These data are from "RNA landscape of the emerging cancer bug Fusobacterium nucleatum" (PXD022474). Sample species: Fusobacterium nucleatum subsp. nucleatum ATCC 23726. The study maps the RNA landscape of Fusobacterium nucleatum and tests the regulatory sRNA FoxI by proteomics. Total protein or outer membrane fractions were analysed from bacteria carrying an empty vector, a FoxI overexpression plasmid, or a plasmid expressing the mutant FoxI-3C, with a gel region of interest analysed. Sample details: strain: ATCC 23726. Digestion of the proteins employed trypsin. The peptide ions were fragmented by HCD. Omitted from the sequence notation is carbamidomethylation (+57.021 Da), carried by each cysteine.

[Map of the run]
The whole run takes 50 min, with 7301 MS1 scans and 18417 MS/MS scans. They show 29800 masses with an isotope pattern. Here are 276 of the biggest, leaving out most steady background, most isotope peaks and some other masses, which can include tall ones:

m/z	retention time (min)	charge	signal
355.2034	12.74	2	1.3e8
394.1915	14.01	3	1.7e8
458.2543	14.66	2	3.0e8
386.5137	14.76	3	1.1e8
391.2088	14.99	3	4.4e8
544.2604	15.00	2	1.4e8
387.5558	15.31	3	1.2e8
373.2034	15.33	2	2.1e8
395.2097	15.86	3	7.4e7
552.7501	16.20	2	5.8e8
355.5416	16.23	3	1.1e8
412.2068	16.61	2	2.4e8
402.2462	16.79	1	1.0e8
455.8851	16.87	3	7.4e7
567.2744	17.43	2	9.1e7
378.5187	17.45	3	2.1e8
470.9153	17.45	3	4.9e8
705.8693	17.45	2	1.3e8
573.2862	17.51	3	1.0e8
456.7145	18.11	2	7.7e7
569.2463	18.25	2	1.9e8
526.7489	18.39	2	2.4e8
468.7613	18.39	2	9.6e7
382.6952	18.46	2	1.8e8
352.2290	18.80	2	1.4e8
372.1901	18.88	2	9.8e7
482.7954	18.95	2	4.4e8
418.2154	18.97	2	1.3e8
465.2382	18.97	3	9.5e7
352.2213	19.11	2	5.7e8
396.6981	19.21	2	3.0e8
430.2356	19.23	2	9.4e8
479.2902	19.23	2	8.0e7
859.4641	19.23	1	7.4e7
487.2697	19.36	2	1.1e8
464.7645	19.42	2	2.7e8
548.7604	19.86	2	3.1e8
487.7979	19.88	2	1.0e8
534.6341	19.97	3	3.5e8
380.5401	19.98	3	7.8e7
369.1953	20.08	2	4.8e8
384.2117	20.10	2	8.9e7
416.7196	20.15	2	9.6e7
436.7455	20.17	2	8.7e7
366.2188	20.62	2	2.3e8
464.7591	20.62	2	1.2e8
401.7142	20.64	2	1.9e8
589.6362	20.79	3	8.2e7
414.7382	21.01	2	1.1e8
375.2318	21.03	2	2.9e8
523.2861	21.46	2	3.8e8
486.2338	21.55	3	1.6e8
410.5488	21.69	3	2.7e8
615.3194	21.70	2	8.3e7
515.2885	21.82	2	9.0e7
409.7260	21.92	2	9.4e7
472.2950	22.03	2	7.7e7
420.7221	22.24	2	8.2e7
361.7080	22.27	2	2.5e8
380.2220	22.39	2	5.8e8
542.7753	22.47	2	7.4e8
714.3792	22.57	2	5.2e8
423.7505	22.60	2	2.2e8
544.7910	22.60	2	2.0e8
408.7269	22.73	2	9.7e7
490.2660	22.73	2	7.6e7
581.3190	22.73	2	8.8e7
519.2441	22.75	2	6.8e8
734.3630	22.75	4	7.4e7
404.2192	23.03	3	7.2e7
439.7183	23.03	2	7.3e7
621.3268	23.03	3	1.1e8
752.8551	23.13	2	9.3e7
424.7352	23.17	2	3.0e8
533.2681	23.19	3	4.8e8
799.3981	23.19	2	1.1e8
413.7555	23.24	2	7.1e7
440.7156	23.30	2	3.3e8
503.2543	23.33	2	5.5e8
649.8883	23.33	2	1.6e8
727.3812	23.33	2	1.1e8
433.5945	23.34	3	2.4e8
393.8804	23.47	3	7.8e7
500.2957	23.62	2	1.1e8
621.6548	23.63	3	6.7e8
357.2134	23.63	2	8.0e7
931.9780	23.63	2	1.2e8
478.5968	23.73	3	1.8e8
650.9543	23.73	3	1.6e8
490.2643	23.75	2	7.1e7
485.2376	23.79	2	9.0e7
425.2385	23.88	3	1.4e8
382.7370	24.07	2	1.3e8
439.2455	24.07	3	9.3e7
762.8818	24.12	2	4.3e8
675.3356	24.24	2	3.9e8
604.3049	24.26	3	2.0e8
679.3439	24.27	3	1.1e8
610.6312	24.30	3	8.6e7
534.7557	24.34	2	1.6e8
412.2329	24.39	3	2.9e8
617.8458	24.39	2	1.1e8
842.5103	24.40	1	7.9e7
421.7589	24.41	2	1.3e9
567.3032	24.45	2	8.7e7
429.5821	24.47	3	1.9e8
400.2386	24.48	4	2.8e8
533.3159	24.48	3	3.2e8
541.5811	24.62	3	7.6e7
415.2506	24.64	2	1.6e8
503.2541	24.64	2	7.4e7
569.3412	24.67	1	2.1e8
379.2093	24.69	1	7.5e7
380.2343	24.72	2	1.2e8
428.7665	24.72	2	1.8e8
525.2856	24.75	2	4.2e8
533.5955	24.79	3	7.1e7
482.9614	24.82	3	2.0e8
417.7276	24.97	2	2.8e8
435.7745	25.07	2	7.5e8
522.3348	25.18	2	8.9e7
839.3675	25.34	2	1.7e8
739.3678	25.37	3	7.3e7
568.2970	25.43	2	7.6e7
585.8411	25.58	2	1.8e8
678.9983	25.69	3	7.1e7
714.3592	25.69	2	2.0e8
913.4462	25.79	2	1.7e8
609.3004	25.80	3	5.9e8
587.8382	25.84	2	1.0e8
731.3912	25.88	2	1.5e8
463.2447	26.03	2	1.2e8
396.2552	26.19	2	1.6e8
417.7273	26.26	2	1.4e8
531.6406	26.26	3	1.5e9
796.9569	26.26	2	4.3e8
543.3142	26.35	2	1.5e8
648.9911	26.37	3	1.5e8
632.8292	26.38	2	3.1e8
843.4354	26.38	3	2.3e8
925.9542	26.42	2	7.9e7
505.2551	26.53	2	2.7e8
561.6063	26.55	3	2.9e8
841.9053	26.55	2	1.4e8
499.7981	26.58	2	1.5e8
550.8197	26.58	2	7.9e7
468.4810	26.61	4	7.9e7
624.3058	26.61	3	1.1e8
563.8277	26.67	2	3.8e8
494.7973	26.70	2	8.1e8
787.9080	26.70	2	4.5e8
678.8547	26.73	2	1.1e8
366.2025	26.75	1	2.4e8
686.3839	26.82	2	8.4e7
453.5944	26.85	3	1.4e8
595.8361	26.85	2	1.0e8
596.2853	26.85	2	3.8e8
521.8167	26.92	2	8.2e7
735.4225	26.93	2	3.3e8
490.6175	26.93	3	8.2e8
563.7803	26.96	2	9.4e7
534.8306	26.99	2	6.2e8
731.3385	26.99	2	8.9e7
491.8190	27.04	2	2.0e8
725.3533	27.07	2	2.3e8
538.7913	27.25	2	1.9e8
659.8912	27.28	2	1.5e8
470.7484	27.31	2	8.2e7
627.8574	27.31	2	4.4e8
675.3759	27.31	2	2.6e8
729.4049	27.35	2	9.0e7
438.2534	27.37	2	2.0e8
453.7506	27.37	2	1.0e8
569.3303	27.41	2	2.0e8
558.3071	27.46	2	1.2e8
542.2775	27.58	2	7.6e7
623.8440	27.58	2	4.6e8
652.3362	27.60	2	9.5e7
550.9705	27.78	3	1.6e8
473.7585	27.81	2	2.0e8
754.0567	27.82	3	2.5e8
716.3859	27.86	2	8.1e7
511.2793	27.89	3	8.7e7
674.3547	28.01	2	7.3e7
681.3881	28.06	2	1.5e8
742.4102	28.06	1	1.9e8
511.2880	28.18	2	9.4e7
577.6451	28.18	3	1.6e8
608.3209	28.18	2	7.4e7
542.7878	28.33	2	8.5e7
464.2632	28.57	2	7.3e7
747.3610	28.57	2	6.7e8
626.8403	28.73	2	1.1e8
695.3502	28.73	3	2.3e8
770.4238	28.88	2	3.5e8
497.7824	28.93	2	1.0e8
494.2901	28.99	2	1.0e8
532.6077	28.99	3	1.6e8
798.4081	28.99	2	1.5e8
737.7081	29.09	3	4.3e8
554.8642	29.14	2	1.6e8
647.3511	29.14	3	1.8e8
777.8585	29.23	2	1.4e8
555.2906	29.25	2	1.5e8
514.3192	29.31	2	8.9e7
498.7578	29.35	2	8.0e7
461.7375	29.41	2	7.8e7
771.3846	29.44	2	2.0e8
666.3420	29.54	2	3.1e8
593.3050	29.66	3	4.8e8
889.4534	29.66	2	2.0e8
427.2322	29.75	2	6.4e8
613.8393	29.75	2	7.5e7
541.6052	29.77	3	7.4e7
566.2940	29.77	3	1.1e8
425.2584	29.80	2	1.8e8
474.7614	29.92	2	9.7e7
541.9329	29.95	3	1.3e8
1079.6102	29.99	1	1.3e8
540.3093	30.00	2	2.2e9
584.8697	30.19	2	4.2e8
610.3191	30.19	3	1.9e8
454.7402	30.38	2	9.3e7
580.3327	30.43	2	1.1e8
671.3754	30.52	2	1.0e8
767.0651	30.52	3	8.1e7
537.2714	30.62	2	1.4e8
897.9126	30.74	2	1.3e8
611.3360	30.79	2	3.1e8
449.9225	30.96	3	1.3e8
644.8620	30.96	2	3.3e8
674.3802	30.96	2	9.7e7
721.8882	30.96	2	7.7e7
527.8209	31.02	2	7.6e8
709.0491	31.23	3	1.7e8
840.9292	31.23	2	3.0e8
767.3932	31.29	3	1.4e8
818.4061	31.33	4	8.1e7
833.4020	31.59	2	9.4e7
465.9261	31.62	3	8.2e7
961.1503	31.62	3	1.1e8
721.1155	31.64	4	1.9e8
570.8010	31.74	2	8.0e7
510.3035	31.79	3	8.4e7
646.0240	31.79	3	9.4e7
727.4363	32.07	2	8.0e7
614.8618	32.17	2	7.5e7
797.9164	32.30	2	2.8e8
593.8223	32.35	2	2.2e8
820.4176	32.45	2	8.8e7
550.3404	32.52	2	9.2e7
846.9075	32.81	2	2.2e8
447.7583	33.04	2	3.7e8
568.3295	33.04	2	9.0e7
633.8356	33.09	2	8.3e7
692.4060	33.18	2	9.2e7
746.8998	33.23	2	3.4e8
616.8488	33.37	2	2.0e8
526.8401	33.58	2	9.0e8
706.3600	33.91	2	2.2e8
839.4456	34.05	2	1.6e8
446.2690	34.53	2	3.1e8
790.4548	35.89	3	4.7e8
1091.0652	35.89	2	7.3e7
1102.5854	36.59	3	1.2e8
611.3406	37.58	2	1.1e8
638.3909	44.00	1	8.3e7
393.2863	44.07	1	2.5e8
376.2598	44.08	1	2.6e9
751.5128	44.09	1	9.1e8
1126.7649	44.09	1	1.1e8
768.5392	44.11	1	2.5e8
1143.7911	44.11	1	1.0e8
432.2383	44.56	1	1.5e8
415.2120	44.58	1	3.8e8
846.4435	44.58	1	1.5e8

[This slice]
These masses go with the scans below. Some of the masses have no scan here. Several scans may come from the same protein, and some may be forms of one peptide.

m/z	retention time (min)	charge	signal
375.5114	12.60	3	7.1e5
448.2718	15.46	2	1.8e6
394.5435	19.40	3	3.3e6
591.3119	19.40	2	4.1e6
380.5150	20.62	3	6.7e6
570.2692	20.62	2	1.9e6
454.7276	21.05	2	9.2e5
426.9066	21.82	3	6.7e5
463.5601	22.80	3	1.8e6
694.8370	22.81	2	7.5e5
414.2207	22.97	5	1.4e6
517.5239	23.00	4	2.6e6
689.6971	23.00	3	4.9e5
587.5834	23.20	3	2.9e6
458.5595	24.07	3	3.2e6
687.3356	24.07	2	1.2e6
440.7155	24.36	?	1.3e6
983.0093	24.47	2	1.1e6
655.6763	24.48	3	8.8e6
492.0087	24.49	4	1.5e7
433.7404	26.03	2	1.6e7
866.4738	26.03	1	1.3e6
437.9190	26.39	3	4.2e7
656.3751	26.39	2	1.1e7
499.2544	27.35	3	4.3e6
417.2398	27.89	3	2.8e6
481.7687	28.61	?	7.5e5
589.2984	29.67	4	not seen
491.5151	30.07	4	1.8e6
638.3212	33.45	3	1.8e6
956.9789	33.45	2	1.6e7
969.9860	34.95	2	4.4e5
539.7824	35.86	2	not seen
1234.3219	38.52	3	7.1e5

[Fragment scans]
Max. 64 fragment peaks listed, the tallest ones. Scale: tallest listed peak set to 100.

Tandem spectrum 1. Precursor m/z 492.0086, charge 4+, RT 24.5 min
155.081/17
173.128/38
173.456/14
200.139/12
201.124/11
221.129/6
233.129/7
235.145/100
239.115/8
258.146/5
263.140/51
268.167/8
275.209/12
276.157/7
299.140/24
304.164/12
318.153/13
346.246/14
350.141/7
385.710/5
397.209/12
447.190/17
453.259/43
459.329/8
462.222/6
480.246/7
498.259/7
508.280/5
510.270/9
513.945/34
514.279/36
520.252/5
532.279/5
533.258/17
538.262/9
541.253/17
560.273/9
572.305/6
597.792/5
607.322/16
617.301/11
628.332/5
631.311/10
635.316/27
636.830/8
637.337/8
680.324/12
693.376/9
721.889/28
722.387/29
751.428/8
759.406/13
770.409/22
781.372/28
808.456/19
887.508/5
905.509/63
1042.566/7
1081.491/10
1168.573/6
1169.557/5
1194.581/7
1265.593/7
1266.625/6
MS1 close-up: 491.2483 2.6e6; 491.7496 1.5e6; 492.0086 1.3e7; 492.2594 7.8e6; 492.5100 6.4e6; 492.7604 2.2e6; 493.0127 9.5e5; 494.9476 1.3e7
Annotation: 155.081 is internal PG, 200.139 is internal AK, 235.145 is a2, 239.115 is internal TH, 263.140 is b2, 268.167 is internal PGL, 275.209 is y2, 346.246 is y3, 385.710 is y14++++, 397.209 is internal PGLE, 447.190 is internal PGYE, 453.259 is y8++, 459.329 is y4, 498.259 is internal PGLET, 513.945 is y14+++, 514.279 is y14+++ isotope, 560.273 is internal PGYEI, 572.305 is y10++, 628.332 is y11-NH3++, 631.311 is internal PGYEIA, 635.316 is internal PGLETH, 636.830 is y11++, 637.337 is y11++ isotope, 680.324 is b12-H2O++, 693.376 is y12++, 721.889 is y13++, 722.387 is y13++ isotope, 751.428 is y6, 770.409 is y14++, 808.456 is y7, 887.508 is y8-H2O, 905.509 is y8, 1042.566 is y9
Top hit: VYYPGLETHPGYEIAKK 0.99
From: L-methionine gamma-lyase (FN1419, Q8RDT4)

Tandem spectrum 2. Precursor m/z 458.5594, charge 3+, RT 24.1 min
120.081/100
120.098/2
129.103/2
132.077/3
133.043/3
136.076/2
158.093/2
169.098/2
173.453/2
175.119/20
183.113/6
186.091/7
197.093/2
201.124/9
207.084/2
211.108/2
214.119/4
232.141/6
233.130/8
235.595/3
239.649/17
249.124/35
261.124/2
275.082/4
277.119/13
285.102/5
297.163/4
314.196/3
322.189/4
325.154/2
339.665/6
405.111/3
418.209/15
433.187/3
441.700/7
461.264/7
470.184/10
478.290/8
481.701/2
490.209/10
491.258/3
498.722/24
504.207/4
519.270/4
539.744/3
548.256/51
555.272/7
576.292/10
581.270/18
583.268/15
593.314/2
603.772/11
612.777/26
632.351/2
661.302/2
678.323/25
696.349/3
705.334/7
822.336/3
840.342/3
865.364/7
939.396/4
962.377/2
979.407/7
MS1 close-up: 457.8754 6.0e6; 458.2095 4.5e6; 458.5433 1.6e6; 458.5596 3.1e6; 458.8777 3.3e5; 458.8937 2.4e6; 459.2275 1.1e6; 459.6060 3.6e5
Annotation: 136.076 is immonium Y, 158.093 is y1-NH3, 175.119 is y1, 207.084 is b3++, 232.141 is y2, 235.595 is b4++, 285.102 is b2, 339.665 is y6++, 418.209 is y4, 470.184 is b4, 504.207 is internal PYGEG, 519.270 is b5-CH4SO, 555.272 is a5, 581.270 is y5, 583.268 is b5, 632.351 is b6-CH4SO, 661.302 is y6-NH3, 678.323 is y6, 696.349 is b6
Top hit: HM(+15.99)QGLLPYGEGR 0.99
From: Large ribosomal subunit protein bL35 (rpmI, Q8RGH1)

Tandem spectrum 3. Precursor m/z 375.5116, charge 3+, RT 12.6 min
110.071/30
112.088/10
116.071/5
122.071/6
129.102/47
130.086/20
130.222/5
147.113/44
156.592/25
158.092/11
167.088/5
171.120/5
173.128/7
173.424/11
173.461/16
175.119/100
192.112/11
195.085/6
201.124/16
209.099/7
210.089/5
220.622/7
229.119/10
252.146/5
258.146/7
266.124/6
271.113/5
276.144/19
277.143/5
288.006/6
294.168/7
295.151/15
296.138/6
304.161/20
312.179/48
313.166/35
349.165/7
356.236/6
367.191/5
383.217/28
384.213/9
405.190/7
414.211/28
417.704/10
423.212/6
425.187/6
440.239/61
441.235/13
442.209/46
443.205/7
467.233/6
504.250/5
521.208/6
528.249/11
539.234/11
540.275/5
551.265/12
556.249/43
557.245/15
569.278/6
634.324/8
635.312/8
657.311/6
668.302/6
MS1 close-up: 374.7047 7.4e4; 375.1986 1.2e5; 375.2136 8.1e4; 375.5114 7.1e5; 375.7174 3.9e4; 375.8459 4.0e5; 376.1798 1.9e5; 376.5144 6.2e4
Annotation: 110.071 is immonium H, 112.088 is immonium R-NH3, 156.592 is y2++, 158.092 is y1-NH3, 175.119 is y1, 192.112 is y3++, 220.622 is y4++, 266.124 is internal GAH, 294.168 is y2-H2O, 295.151 is b2-H2O, 296.138 is b2-NH3, 312.179 is y2, 313.166 is b2, 383.217 is y3, 414.211 is a3, 423.212 is y4-NH3, 440.239 is y4, 442.209 is b3, 551.265 is y5-H2O, 556.249 is b4, 569.278 is y5
Top hit: (+42.01)-RNENEGAHR 0.90
From: Biotin synthase (bioB, Q8REU0)

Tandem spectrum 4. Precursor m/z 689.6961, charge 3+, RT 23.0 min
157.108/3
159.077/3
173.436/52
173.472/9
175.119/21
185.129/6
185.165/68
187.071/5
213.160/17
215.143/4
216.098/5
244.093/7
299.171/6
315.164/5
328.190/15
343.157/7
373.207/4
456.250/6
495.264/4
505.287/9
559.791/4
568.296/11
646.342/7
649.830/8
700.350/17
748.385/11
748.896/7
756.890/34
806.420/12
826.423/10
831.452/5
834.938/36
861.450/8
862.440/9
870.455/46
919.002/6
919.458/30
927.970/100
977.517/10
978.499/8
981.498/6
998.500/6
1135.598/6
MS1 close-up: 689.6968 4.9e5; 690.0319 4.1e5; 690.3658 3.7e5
Annotation: 157.108 is y1-H2O, 159.077 is internal DA-CO, 175.119 is y1, 185.165 is a2, 187.071 is internal DA, 213.160 is b2, 244.093 is internal DAG, 328.190 is b3, 456.250 is b5, 505.287 is y4, 568.296 is y9++, 649.830 is y10++, 700.350 is y11++, 748.385 is y12-NH3++, 756.890 is y12++, 806.420 is y13++, 826.423 is y14-NH3++, 834.938 is y14++, 861.450 is y7, 870.455 is y15++, 919.458 is y16-NH3++, 927.970 is y16++, 977.517 is y17++, 981.498 is y8-NH3, 998.500 is y8, 1135.598 is y9
Top hit: LVDAGVLTYHHNLESSRR 0.99
From: Biotin synthase (bioB, Q8REU0)

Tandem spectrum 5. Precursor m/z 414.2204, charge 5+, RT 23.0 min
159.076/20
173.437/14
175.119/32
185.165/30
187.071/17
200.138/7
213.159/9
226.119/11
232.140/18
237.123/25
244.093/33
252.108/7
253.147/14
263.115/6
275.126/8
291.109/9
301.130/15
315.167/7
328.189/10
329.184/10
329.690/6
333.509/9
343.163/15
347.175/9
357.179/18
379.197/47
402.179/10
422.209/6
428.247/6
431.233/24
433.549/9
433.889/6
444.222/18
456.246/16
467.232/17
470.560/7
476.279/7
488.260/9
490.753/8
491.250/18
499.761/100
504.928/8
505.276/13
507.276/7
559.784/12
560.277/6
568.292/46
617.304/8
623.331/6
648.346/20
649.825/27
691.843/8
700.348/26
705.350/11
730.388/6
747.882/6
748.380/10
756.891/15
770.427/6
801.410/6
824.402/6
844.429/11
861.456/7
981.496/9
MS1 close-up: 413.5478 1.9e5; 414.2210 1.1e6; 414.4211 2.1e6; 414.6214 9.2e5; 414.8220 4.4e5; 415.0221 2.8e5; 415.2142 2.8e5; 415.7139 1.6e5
Same neutral mass as scan 4, in a different charge state and at about the same time. Recurring here: that scan's b5, y1, y4, y7, y9++, y10++, y11++ and y12++.
Annotation: 159.076 is internal DA-CO, 175.119 is y1, 185.165 is a2, 187.071 is internal DA, 213.159 is b2, 244.093 is internal DAG, 252.108 is internal HN, 253.147 is y4++, 275.126 is internal HH, 301.130 is internal YH, 328.189 is b3, 333.509 is y8+++, 343.163 is internal VDAG, 357.179 is internal NLE, 379.197 is y9+++, 402.179 is internal TYH, 431.233 is y7++, 433.549 is y10+++, 456.246 is b5, 467.232 is y11+++, 488.260 is y4-NH3, 490.753 is y8-H2O++, 491.250 is y8-NH3++, 499.761 is y8++, 504.928 is y12+++, 505.276 is y4, 559.784 is y9-NH3++, 568.292 is y9++, 617.304 is y5-NH3, 649.825 is y10++, 691.843 is y11-NH3++, 700.348 is y11++, 730.388 is y6-NH3, 747.882 is y12-H2O++, 748.380 is y12-NH3++, 756.891 is y12++, 844.429 is y7-NH3, 861.456 is y7, 981.496 is y8-NH3
Top hit: LVDAGVLTYHHNLESSRR 0.99
From: Biotin synthase (bioB, Q8REU0)

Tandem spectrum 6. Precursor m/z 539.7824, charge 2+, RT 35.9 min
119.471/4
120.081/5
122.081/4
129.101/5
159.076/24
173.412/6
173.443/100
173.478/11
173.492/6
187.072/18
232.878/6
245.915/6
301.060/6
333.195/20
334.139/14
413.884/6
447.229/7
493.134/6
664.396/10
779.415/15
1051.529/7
Annotation: 120.081 is immonium F, 129.101 is y1-H2O, 159.076 is a2, 187.072 is b2, 333.195 is y2, 334.139 is internal DFA, 779.415 is y6
Top hit: DALDFALWK 0.90
From: Cysteine--tRNA ligase (cysS, Q8RIK9)

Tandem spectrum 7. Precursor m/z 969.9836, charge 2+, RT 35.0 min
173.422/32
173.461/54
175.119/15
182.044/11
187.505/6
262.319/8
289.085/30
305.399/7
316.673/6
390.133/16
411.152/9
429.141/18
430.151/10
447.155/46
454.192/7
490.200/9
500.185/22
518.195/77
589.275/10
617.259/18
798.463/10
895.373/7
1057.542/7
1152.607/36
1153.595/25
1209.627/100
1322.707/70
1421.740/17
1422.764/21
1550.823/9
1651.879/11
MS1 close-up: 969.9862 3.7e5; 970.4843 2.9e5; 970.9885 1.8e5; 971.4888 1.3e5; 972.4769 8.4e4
Annotation: 175.119 is y1, 289.085 is b2, 390.133 is b3, 429.141 is b4-H2O, 447.155 is b4, 490.200 is a5, 500.185 is b5-H2O, 518.195 is b5, 617.259 is b6, 1152.607 is y9, 1209.627 is y10, 1322.707 is y11
Top hit: (+42.01)-DMTGAVLGPQEAYYIIR 0.85 or something unlisted 0.15
From: L-methionine gamma-lyase (FN1419, Q8RDT4)

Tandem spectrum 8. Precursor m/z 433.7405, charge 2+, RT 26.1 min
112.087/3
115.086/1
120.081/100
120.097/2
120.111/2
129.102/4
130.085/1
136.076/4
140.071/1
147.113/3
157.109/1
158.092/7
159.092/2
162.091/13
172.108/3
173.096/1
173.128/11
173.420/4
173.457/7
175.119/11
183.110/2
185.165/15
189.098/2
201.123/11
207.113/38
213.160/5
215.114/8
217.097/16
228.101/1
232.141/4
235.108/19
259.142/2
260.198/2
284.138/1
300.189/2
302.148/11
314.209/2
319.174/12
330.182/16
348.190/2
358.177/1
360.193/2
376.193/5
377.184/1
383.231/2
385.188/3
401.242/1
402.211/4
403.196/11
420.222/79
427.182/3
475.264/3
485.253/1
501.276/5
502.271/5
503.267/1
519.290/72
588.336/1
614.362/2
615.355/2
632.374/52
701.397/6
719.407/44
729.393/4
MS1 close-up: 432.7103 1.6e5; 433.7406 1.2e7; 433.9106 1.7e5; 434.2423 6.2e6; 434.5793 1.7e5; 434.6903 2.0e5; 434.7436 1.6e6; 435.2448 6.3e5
Annotation: 112.087 is immonium R-NH3, 120.081 is immonium F, 157.109 is y1-H2O, 158.092 is y1-NH3, 173.128 is internal SL-CO, 175.119 is y1, 185.165 is internal LV-CO, 201.123 is internal SL, 207.113 is a2, 213.160 is internal LV, 215.114 is y2-NH3, 217.097 is b2-H2O, 232.141 is y2, 235.108 is b2, 302.148 is y3-NH3, 314.209 is internal LVT, 319.174 is y3, 330.182 is b3-H2O, 348.190 is b3, 401.242 is internal SLVT, 402.211 is y4-H2O, 403.196 is y4-NH3, 420.222 is y4, 501.276 is y5-H2O, 519.290 is y5, 614.362 is y6-H2O, 632.374 is y6, 701.397 is y7-H2O, 719.407 is y7
Top hit: FSLVTSGR 0.99
From: Biotin synthase (bioB, Q8REU0)

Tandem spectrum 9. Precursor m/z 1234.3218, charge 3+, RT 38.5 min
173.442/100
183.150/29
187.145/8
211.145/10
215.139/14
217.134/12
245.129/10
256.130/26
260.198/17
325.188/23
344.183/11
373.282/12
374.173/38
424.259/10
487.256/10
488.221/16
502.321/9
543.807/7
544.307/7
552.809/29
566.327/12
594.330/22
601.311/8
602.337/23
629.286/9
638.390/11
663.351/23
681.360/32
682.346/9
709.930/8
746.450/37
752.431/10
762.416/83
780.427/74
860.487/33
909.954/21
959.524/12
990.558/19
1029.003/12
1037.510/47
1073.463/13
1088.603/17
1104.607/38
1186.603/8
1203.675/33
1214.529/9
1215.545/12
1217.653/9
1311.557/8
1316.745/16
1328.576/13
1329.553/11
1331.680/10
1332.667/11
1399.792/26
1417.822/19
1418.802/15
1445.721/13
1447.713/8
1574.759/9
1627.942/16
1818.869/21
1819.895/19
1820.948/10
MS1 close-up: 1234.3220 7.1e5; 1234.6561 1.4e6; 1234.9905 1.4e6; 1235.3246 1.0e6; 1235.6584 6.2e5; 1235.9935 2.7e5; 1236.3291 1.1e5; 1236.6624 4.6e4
Annotation: 183.150 is internal PI-CO, 187.145 is y3++, 211.145 is internal PI, 215.139 is b2, 217.134 is internal PF-CO, 245.129 is internal PF, 256.130 is internal PGT, 260.198 is y2, 325.188 is internal PIN, 344.183 is b3, 373.282 is y3, 374.173 is internal PFE, 424.259 is internal VPIN, 487.256 is internal PFEI, 502.321 is y4, 543.807 is b10-H2O++, 544.307 is b10-H2O++ isotope, 552.809 is b10++, 566.327 is a5, 594.330 is b5, 602.337 is b11++, 638.390 is internal PINVLT, 663.351 is b6-H2O, 681.360 is b6, 746.450 is y6, 752.431 is a7, 762.416 is b7-H2O, 780.427 is b7, 860.487 is y7, 909.954 is y15++, 990.558 is b9, 1029.003 is y18-NH3++, 1037.510 is y18++, 1088.603 is y9, 1104.607 is b10, 1203.675 is b11, 1217.653 is y10, 1316.745 is b12, 1331.680 is y11, 1399.792 is b13-H2O, 1417.822 is b13, 1445.721 is y12, 1574.759 is y13, 1627.942 is b15, 1818.869 is y15
Top hit: TLEIHSVPINVLTPIPGTPFENNEEVNPFEILK 0.99
From: a variant or close relative of Biotin synthase (bioB, Q8REU0)

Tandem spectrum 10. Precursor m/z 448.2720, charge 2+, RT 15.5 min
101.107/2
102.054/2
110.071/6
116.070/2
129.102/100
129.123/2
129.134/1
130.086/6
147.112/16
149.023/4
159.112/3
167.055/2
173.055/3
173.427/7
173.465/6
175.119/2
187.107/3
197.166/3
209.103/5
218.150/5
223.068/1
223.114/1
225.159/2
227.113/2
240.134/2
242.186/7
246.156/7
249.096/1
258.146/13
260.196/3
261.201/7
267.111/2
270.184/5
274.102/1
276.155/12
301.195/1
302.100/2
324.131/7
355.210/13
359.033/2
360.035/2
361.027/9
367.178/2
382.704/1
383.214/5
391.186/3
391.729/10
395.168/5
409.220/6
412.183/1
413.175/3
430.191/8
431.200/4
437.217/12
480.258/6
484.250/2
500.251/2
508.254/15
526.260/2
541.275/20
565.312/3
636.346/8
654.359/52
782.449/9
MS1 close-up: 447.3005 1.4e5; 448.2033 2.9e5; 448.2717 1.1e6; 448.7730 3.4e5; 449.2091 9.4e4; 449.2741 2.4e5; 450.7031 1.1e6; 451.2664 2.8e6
Annotation: 101.107 is immonium K, 102.054 is immonium E, 110.071 is immonium H, 129.102 is y1-H2O, 130.086 is y1-NH3, 147.112 is y1, 218.150 is y2, 225.159 is b2-NH3, 242.186 is b2, 324.131 is internal GEH, 355.210 is y3, 383.214 is y7-NH3++, 391.729 is y7++, 395.168 is internal GEHA, 437.217 is internal LGEH, 484.250 is y4, 541.275 is y5, 636.346 is y6-H2O, 654.359 is y6, 782.449 is y7
Top hit: IKLGEHAK 0.99
From: Biotin synthase (bioB, Q8REU0)

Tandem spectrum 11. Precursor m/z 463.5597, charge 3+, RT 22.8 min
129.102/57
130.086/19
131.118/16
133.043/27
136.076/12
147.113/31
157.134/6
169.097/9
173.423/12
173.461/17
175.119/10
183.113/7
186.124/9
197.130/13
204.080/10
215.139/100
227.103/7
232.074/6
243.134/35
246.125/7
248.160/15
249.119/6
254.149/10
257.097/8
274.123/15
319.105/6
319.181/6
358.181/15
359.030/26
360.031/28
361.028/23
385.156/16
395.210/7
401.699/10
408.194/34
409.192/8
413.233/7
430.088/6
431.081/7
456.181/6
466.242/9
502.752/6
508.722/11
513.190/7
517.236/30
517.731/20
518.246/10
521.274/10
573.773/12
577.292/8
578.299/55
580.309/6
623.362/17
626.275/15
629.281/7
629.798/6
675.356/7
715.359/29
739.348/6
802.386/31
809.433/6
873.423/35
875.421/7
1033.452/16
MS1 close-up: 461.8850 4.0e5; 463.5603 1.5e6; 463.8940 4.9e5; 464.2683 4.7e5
Annotation: 129.102 is y1-H2O, 130.086 is y1-NH3, 133.043 is immonium C(cam), 147.113 is y1, 204.080 is internal CA-CO, 215.139 is a2, 232.074 is internal CA, 243.134 is b2, 246.125 is internal LC-CO, 248.160 is y2, 274.123 is internal LC, 319.105 is internal CAS, 358.181 is y6++, 401.699 is y7++, 408.194 is y3, 508.722 is y9-NH3++, 517.236 is y9++, 521.274 is y4, 573.773 is y10++, 578.299 is y5, 629.281 is y11-H2O++, 715.359 is y6, 802.386 is y7, 873.423 is y8, 1033.452 is y9
Top hit: LELCASHGICTK 0.99
From: Biotin synthase (bioB, Q8REU0)

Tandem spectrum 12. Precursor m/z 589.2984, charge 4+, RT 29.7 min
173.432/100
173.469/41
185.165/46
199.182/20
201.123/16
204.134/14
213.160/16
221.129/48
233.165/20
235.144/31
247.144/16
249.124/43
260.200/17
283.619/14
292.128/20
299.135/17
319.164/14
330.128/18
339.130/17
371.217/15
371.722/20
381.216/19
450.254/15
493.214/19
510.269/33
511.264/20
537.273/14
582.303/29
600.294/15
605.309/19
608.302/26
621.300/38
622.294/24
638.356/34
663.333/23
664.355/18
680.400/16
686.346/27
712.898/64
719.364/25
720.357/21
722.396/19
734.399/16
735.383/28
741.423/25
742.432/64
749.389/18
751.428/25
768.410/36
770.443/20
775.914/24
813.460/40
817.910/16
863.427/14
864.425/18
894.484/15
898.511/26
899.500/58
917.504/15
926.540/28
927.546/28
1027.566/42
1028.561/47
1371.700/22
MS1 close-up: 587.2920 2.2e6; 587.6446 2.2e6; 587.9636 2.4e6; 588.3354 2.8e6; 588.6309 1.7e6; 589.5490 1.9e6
Annotation: 260.200 is y2, 292.128 is b5-H2O++, 450.254 is y7++, 664.355 is y11++, 712.898 is y12++, 768.410 is y13-H2O++, 770.443 is y6, 899.500 is y7, 1027.566 is y8, 1028.561 is y8 isotope
Top hit: EKDNNQAEPSNVKEFISYLK via the M+1 peak 0.40 or something unlisted 0.60
From: Biotin synthase (bioB, Q8REU0), if the peptide is right

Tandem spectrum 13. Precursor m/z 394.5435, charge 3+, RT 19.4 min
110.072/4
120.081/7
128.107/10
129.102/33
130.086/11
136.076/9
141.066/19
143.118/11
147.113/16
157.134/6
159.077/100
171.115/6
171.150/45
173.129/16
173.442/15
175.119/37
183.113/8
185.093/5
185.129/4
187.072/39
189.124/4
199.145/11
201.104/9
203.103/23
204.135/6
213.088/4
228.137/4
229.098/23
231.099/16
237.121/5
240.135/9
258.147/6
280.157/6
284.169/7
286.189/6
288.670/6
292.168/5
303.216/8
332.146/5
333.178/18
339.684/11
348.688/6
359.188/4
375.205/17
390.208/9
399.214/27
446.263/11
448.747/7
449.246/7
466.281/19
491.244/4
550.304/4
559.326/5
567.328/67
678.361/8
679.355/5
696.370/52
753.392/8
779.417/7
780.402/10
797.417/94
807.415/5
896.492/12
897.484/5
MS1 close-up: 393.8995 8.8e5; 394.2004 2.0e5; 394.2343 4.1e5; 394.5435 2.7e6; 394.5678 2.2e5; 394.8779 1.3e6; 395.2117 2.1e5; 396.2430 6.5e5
Annotation: 136.076 is immonium Y, 143.118 is internal AV-CO, 159.077 is a2, 171.115 is internal AV, 171.150 is internal VV-CO, 175.119 is y1, 187.072 is b2, 199.145 is internal VV, 203.103 is internal TE-CO, 213.088 is internal TE-H2O, 231.099 is internal TE, 258.147 is a3, 284.169 is y4++, 286.189 is y2-NH3, 292.168 is internal YK, 303.216 is y2, 332.146 is internal TET, 339.684 is y5-H2O++, 348.688 is y5++, 390.208 is y6-H2O++, 399.214 is y6++, 448.747 is y7++, 449.246 is y3-NH3, 466.281 is y3, 550.304 is y4-NH3, 567.328 is y4, 678.361 is y5-H2O, 696.370 is y5, 779.417 is y6-H2O, 780.402 is y6-NH3, 797.417 is y6, 896.492 is y7
Top hit: DAVVTETYKR 0.99
From: Large ribosomal subunit protein bL35 (rpmI, Q8RGH1)

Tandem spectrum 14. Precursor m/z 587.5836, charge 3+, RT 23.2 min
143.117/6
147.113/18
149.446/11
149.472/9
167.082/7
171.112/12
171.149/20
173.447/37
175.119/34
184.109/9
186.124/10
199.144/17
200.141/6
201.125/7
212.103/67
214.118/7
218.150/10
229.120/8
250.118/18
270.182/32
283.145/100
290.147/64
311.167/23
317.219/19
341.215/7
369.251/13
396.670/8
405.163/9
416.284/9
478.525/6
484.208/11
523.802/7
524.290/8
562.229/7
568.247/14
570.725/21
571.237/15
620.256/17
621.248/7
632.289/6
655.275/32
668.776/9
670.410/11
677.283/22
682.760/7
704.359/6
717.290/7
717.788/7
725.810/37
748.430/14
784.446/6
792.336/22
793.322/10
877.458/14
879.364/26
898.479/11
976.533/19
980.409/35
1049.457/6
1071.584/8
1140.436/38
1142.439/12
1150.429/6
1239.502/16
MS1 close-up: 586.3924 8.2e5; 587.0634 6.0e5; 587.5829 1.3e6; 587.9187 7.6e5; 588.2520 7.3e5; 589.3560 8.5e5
Annotation: 175.119 is y1, 184.109 is internal PN-CO, 186.124 is internal NV-CO, 212.103 is internal PN, 214.118 is internal NV, 283.145 is a2, 290.147 is y2, 396.670 is y6++, 484.208 is y12+++, 568.247 is y4, 570.725 is y9++, 620.256 is y10++, 655.275 is y5, 668.776 is y11-NH3++, 677.283 is y11++, 717.290 is y12-NH3++, 717.788 is y12-NH3++ isotope, 725.810 is y12++, 792.336 is y6, 879.364 is y7, 980.409 is y8, 1140.436 is y9, 1239.502 is y10
Top hit: FYPNVCTSHSYDDR 0.99
From: Biotin synthase (bioB, Q8REU0)

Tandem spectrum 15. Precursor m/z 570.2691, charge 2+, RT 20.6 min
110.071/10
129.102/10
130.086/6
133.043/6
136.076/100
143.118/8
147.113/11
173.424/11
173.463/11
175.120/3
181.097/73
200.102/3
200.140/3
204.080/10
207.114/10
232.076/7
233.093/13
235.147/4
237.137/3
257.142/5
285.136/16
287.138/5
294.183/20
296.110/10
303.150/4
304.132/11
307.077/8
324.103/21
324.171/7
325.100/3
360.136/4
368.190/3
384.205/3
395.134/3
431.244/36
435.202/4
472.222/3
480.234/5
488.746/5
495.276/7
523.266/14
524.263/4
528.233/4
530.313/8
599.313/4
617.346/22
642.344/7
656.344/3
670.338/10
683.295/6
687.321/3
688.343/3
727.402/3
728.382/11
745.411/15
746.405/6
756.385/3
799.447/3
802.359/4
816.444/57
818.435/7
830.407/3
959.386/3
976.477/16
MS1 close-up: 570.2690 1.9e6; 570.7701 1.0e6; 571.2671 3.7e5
Annotation: 110.071 is immonium H, 129.102 is y1-H2O, 130.086 is y1-NH3, 133.043 is immonium C(cam), 136.076 is immonium Y, 147.113 is y1, 204.080 is internal CA-CO, 232.076 is internal CA, 237.137 is internal VH, 257.142 is y4-NH3++, 285.136 is internal HF, 287.138 is internal AQS, 294.183 is y2, 296.110 is a2, 324.103 is b2, 324.171 is internal SVH, 360.136 is internal CAQ, 384.205 is internal VHF, 395.134 is b3, 431.244 is y3, 480.234 is y8-NH3++, 488.746 is y8++, 530.313 is y4, 617.346 is y5, 727.402 is y6-H2O, 728.382 is y6-NH3, 745.411 is y6, 816.444 is y7, 976.477 is y8
Top hit: YCAQSVHFK 0.99
From: Biotin synthase (bioB, Q8REU0)

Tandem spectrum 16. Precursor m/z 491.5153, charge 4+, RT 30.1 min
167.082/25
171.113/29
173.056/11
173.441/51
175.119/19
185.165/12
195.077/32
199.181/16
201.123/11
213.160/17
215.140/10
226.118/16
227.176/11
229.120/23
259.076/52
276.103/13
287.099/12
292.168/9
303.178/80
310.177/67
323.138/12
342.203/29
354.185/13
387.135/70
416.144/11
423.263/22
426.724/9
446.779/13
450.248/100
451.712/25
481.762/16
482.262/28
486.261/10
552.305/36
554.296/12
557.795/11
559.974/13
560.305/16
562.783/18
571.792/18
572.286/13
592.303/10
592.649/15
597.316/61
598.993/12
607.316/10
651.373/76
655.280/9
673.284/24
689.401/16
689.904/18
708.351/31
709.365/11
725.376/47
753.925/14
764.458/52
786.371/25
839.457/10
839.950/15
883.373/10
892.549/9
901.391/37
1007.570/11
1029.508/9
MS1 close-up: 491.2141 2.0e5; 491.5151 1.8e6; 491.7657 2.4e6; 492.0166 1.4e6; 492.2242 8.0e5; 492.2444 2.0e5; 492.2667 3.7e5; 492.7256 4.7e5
Annotation: 171.113 is b2, 287.099 is internal N(+0.98)GN, 292.168 is y2-H2O, 310.177 is y2, 342.203 is internal LVE, 416.144 is internal N(+0.98)GNE, 423.263 is y3, 446.779 is y7++, 552.305 is y4, 559.974 is y14+++, 560.305 is y14+++ isotope, 651.373 is y5, 689.401 is y11++, 689.904 is y11++ isotope, 753.925 is y12++, 764.458 is y6, 839.457 is y14++, 892.549 is y7, 1007.570 is y8
Top hit: GLN(+0.98)GNEKELDKLVEIYK 0.75 or GLNGN(+0.98)EKELDKLVEIYK 0.15
From: Biotin synthase (bioB, Q8REU0)

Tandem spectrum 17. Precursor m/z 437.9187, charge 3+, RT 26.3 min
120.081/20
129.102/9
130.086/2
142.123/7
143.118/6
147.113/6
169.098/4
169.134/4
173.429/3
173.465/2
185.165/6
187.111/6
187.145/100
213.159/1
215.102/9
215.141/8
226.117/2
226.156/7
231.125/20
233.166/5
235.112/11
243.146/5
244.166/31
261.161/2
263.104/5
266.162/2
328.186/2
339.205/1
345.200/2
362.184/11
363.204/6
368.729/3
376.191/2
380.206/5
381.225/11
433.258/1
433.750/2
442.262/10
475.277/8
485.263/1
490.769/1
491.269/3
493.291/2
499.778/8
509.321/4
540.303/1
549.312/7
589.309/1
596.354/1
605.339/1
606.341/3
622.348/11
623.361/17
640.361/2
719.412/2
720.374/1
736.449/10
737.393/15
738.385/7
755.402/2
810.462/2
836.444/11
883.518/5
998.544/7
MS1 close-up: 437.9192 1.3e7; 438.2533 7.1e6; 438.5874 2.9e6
Annotation: 120.081 is immonium F, 129.102 is y1-H2O, 130.086 is y1-NH3, 147.113 is y1, 185.165 is internal IV-CO, 187.145 is a2, 213.159 is internal IV, 215.102 is internal VD, 215.141 is b2, 226.156 is y2-H2O, 233.166 is internal FL-CO, 243.146 is internal NK, 244.166 is y2, 261.161 is internal FL, 263.104 is internal DF, 266.162 is internal KH, 328.186 is internal IVD, 368.729 is y6++, 376.191 is internal DFL, 380.206 is internal NKH, 381.225 is y3, 433.750 is y7-NH3++, 442.262 is y7++, 490.769 is y8-H2O++, 493.291 is internal LNKH, 499.778 is y8++, 509.321 is y4, 540.303 is y9-H2O++, 549.312 is y9++, 606.341 is y5-NH3, 623.361 is y5, 736.449 is y6, 883.518 is y7, 998.544 is y8
Top hit: TIVDFLNKHPK 0.99
From: L-methionine gamma-lyase (FN1419, Q8RDT4)

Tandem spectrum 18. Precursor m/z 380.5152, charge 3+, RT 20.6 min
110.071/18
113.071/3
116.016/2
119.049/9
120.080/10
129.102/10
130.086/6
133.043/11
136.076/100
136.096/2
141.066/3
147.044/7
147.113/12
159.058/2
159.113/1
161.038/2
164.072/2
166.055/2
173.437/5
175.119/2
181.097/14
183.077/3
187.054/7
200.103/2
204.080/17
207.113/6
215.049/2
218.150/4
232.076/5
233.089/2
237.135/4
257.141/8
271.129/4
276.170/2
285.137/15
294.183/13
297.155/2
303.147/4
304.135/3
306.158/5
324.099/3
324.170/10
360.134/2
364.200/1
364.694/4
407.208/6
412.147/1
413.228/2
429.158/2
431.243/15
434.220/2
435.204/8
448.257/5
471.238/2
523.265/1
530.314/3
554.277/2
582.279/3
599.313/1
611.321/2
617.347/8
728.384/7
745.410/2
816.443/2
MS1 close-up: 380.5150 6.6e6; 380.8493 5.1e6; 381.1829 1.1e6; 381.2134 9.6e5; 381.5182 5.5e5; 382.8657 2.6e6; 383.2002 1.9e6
The same neutral mass as scan 15, at another charge and at about the same time. The peaks in common include scan 15's b2, y1, y2, y3, y4, y5, y6 and y7.
Annotation: 110.071 is immonium H, 120.080 is immonium F, 129.102 is y1-H2O, 130.086 is y1-NH3, 133.043 is immonium C(cam), 136.076 is immonium Y, 147.113 is y1, 200.103 is internal AQ, 204.080 is internal CA-CO, 232.076 is internal CA, 237.135 is internal VH, 257.141 is y4-NH3++, 285.137 is internal HF, 294.183 is y2, 306.158 is internal SVH-H2O, 324.099 is b2, 324.170 is internal SVH, 360.134 is internal CAQ, 364.200 is y6-H2O++, 364.694 is y6-NH3++, 431.243 is y3, 471.238 is internal SVHF, 530.314 is y4, 617.347 is y5, 728.384 is y6-NH3, 745.410 is y6, 816.443 is y7
Top hit: YCAQSVHFK 0.99
From: Biotin synthase (bioB, Q8REU0)

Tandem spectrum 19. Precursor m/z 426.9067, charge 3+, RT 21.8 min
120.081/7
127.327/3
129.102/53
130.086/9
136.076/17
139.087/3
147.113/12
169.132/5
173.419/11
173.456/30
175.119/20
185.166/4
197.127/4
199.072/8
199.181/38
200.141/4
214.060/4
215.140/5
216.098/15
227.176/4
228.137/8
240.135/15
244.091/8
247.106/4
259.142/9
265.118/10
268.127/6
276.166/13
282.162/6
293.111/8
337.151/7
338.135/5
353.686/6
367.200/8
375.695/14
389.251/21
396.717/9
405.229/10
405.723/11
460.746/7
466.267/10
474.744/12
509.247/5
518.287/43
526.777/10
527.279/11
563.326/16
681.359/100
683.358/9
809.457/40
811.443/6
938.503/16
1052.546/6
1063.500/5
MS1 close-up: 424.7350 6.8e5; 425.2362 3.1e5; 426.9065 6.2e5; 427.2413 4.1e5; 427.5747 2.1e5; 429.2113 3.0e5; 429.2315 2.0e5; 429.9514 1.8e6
Annotation: 136.076 is immonium Y, 175.119 is y1, 199.181 is a2, 200.141 is internal IN-CO, 215.140 is internal IT, 227.176 is b2, 228.137 is internal IN, 259.142 is y2-NH3, 276.166 is y2, 389.251 is y3, 396.717 is y6-NH3++, 405.229 is y6++, 460.746 is y7-H2O++, 518.287 is y4, 526.777 is y8++, 527.279 is y8++ isotope, 681.359 is y5, 809.457 is y6, 938.503 is y7, 1052.546 is y8
Top hit: IINEKYEITR 0.99
From: Biotin synthase (bioB, Q8REU0)

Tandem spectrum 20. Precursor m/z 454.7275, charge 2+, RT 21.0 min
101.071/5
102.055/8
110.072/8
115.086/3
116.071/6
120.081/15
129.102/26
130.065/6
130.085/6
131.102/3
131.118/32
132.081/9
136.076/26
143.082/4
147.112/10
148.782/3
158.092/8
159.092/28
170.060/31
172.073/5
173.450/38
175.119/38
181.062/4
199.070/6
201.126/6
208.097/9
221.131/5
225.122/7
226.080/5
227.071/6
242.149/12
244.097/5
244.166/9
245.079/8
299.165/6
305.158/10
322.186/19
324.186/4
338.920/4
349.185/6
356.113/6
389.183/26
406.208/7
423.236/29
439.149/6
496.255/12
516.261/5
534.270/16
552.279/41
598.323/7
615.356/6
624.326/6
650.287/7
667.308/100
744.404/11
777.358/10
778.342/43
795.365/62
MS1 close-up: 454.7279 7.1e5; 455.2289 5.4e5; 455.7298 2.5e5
Annotation: 101.071 is immonium Q, 102.055 is immonium E, 120.081 is immonium F, 158.092 is y1-NH3, 175.119 is y1, 225.122 is b2-NH3, 242.149 is b2, 245.079 is internal DE, 305.158 is y2-NH3, 322.186 is y2, 389.183 is y6-H2O++, 406.208 is y3-NH3, 423.236 is y3, 534.270 is y4-H2O, 552.279 is y4, 650.287 is y5-NH3, 667.308 is y5, 777.358 is y6-H2O, 778.342 is y6-NH3, 795.365 is y6
Top hit: IQDETFR 0.99
From: Organic solvent tolerance protein OstA (HMPREF0397_0253, D5RAL8)

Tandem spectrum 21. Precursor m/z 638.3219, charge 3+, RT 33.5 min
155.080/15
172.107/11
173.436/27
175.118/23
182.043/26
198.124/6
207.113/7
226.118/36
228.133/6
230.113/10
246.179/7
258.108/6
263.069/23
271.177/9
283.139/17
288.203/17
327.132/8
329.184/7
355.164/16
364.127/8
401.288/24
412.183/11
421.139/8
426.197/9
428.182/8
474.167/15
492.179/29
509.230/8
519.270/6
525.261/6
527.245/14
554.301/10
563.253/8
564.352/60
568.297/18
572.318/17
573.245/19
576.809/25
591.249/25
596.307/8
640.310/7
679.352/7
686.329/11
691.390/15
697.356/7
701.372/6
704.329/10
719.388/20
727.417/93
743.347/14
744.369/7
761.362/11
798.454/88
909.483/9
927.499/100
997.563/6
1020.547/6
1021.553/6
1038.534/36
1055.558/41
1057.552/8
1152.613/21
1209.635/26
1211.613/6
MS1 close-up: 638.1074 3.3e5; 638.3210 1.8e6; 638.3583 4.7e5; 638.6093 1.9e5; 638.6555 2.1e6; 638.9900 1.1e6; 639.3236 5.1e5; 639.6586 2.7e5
Compared with scan 7, the neutral mass is about 26.01 Da lighter. Recurring here: scan 7's y1, y9 and y10. Shifted by that mass: that scan's b2 to 263.069, b4 to 421.139, b5 to 492.179, b6 to 591.249.
Annotation: 175.118 is y1, 198.124 is internal PQ-CO, 226.118 is internal PQ, 228.133 is internal GAV, 230.113 is internal TGA, 258.108 is internal QE, 263.069 is b2, 271.177 is y2-NH3, 283.139 is internal GPQ, 288.203 is y2, 329.184 is internal TGAV, 355.164 is internal PQE, 401.288 is y3, 412.183 is internal GPQE, 421.139 is b4, 426.197 is internal PQEA, 428.182 is b5-CH4SO, 474.167 is b5-H2O, 492.179 is b5, 519.270 is y8-H2O++, 527.245 is b6-CH4SO, 563.253 is a6, 564.352 is y4, 568.297 is y9-NH3++, 573.245 is b6-H2O, 576.809 is y9++, 591.249 is b6, 596.307 is y10-H2O++, 686.329 is b7-H2O, 697.356 is b8-CH4SO, 704.329 is b7, 727.417 is y5, 743.347 is b8-H2O, 761.362 is b8, 798.454 is y6, 909.483 is y7-H2O, 927.499 is y7, 1038.534 is y8-NH3, 1055.558 is y8, 1152.613 is y9, 1209.635 is y10
Top hit: DM(+15.99)TGAVLGPQEAYYIIR 0.99
From: L-methionine gamma-lyase (FN1419, Q8RDT4)

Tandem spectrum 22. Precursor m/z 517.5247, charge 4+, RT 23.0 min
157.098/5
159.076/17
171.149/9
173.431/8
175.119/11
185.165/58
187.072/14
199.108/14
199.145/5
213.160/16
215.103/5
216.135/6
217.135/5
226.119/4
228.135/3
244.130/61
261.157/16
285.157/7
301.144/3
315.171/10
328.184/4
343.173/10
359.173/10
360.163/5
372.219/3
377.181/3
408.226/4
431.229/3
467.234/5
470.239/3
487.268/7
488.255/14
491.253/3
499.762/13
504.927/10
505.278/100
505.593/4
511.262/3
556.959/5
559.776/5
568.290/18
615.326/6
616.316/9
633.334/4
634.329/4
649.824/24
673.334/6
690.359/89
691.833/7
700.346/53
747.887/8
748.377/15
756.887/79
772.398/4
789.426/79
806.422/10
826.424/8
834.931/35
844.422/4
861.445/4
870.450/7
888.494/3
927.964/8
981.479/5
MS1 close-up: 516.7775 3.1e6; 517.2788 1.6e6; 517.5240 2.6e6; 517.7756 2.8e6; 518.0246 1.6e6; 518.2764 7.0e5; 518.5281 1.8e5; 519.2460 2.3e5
The same neutral mass as scan 4, at another charge and at about the same time. The peaks in common include scan 4's y9++, y10++, y11++, y12++, y13++, y14++, y15++ and y16++.
Annotation: 157.098 is internal GV, 159.076 is internal DA-CO, 175.119 is y1, 185.165 is a2, 187.072 is internal DA, 213.160 is b2, 215.103 is internal VD, 228.135 is internal NL, 328.184 is b3, 431.229 is y7++, 467.234 is y11+++, 487.268 is y4-H2O, 488.255 is y4-NH3, 491.253 is y8-NH3++, 499.762 is y8++, 504.927 is y12+++, 505.278 is y4, 556.959 is y14+++, 559.776 is y9-NH3++, 568.290 is y9++, 616.316 is y5-H2O, 634.329 is y5, 649.824 is y10++, 691.833 is y11-NH3++, 700.346 is y11++, 747.887 is y12-H2O++, 748.377 is y12-NH3++, 756.887 is y12++, 806.422 is y13++, 826.424 is y14-NH3++, 834.931 is y14++, 844.422 is y7-NH3, 861.445 is y7, 870.450 is y15++, 927.964 is y16++, 981.479 is y8-NH3
Top hit: LVDAGVLTYHHNLESSRR 0.99
From: Biotin synthase (bioB, Q8REU0)

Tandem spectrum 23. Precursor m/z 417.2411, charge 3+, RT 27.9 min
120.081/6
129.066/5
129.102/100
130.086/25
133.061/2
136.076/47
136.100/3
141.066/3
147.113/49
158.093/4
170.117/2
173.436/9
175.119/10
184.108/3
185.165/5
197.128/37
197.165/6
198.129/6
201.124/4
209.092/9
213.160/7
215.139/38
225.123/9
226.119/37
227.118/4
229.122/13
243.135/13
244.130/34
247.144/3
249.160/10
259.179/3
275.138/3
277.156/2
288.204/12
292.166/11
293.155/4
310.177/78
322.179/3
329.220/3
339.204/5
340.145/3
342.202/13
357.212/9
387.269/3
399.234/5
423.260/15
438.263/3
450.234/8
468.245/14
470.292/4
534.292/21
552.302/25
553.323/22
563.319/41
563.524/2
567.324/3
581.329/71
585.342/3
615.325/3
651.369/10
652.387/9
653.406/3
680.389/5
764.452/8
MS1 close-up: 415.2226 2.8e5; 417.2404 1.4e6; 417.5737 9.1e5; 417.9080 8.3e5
Annotation: 129.102 is y1-H2O, 130.086 is y1-NH3, 136.076 is immonium Y, 147.113 is y1, 185.165 is internal LV-CO, 213.160 is internal LV, 215.139 is a2, 225.123 is b2-H2O, 243.135 is b2, 244.130 is internal DK, 249.160 is internal IY-CO, 277.156 is internal IY, 292.166 is y2-H2O, 293.155 is y2-NH3, 310.177 is y2, 340.145 is b3-H2O, 342.202 is internal LVE, 357.212 is internal LDK, 423.260 is y3, 438.263 is y7-NH3++, 468.245 is b4-H2O, 534.292 is y4-H2O, 552.302 is y4, 581.329 is b5-H2O, 651.369 is y5, 680.389 is b6-H2O, 764.452 is y6
Top hit: ELDKLVEIYK 0.99
From: Biotin synthase (bioB, Q8REU0)

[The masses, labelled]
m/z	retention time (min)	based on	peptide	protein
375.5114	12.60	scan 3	(+42.01)-RNENEGAHR	bioB
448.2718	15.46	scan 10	IKLGEHAK	bioB
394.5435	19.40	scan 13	DAVVTETYKR	rpmI
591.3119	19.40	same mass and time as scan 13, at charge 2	DAVVTETYKR	rpmI
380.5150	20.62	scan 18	YCAQSVHFK	bioB
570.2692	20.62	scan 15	YCAQSVHFK	bioB
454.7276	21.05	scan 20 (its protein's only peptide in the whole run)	IQDETFR	Organic solvent tolerance protein OstA (D5RAL8) (rests on one peptide)
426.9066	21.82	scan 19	IINEKYEITR	bioB
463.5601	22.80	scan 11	LELCASHGICTK	bioB
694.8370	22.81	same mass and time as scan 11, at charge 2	LELCASHGICTK	bioB
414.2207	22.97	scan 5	LVDAGVLTYHHNLESSRR	bioB
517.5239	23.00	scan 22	LVDAGVLTYHHNLESSRR	bioB
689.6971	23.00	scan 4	LVDAGVLTYHHNLESSRR	bioB
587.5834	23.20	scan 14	FYPNVCTSHSYDDR	bioB
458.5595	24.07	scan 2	HM(+15.99)QGLLPYGEGR	rpmI
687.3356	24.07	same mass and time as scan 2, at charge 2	HM(+15.99)QGLLPYGEGR	rpmI
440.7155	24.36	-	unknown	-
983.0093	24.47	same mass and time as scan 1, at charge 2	VYYPGLETHPGYEIAKK	FN1419
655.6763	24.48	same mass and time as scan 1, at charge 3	VYYPGLETHPGYEIAKK	FN1419
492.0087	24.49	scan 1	VYYPGLETHPGYEIAKK	FN1419
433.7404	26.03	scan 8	FSLVTSGR	bioB
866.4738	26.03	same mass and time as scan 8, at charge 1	FSLVTSGR	bioB
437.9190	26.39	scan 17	TIVDFLNKHPK	FN1419
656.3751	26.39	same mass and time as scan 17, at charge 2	TIVDFLNKHPK	FN1419
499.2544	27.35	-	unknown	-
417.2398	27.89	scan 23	ELDKLVEIYK	bioB
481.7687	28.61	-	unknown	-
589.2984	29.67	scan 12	EKDNNQAEPSNVKEFISYLK via the M+1 peak (only a guess)	bioB, if the peptide is right
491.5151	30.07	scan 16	GLN(+0.98)GNEKELDKLVEIYK (uncertain)	bioB
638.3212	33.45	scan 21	DM(+15.99)TGAVLGPQEAYYIIR	FN1419
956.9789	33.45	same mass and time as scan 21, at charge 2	DM(+15.99)TGAVLGPQEAYYIIR	FN1419
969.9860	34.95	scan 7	(+42.01)-DMTGAVLGPQEAYYIIR	FN1419
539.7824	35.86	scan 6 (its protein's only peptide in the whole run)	DALDFALWK	cysS (rests on one peptide)
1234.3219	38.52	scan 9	TLEIHSVPINVLTPIPGTPFENNEEVNPFEILK	a variant or close relative of bioB

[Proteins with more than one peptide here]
- Scans 1, 7, 17 and 21: 3 peptides of L-methionine gamma-lyase (FN1419, Q8RDT4). These scans cover residues 239-255, 273-283 and 287-303 of its 395 residues.
- Scans 2 and 13: 2 peptides of Large ribosomal subunit protein bL35 (rpmI, Q8RGH1). These scans cover residues 47-68 of its 68 residues.
- Scans 3, 4, 5, 8, 9, 10, 11, 14, 15, 16, 18, 19, 22 and 23: 11 peptides of Biotin synthase (bioB, Q8REU0) or of its close relatives. Scan 12 may belong here too.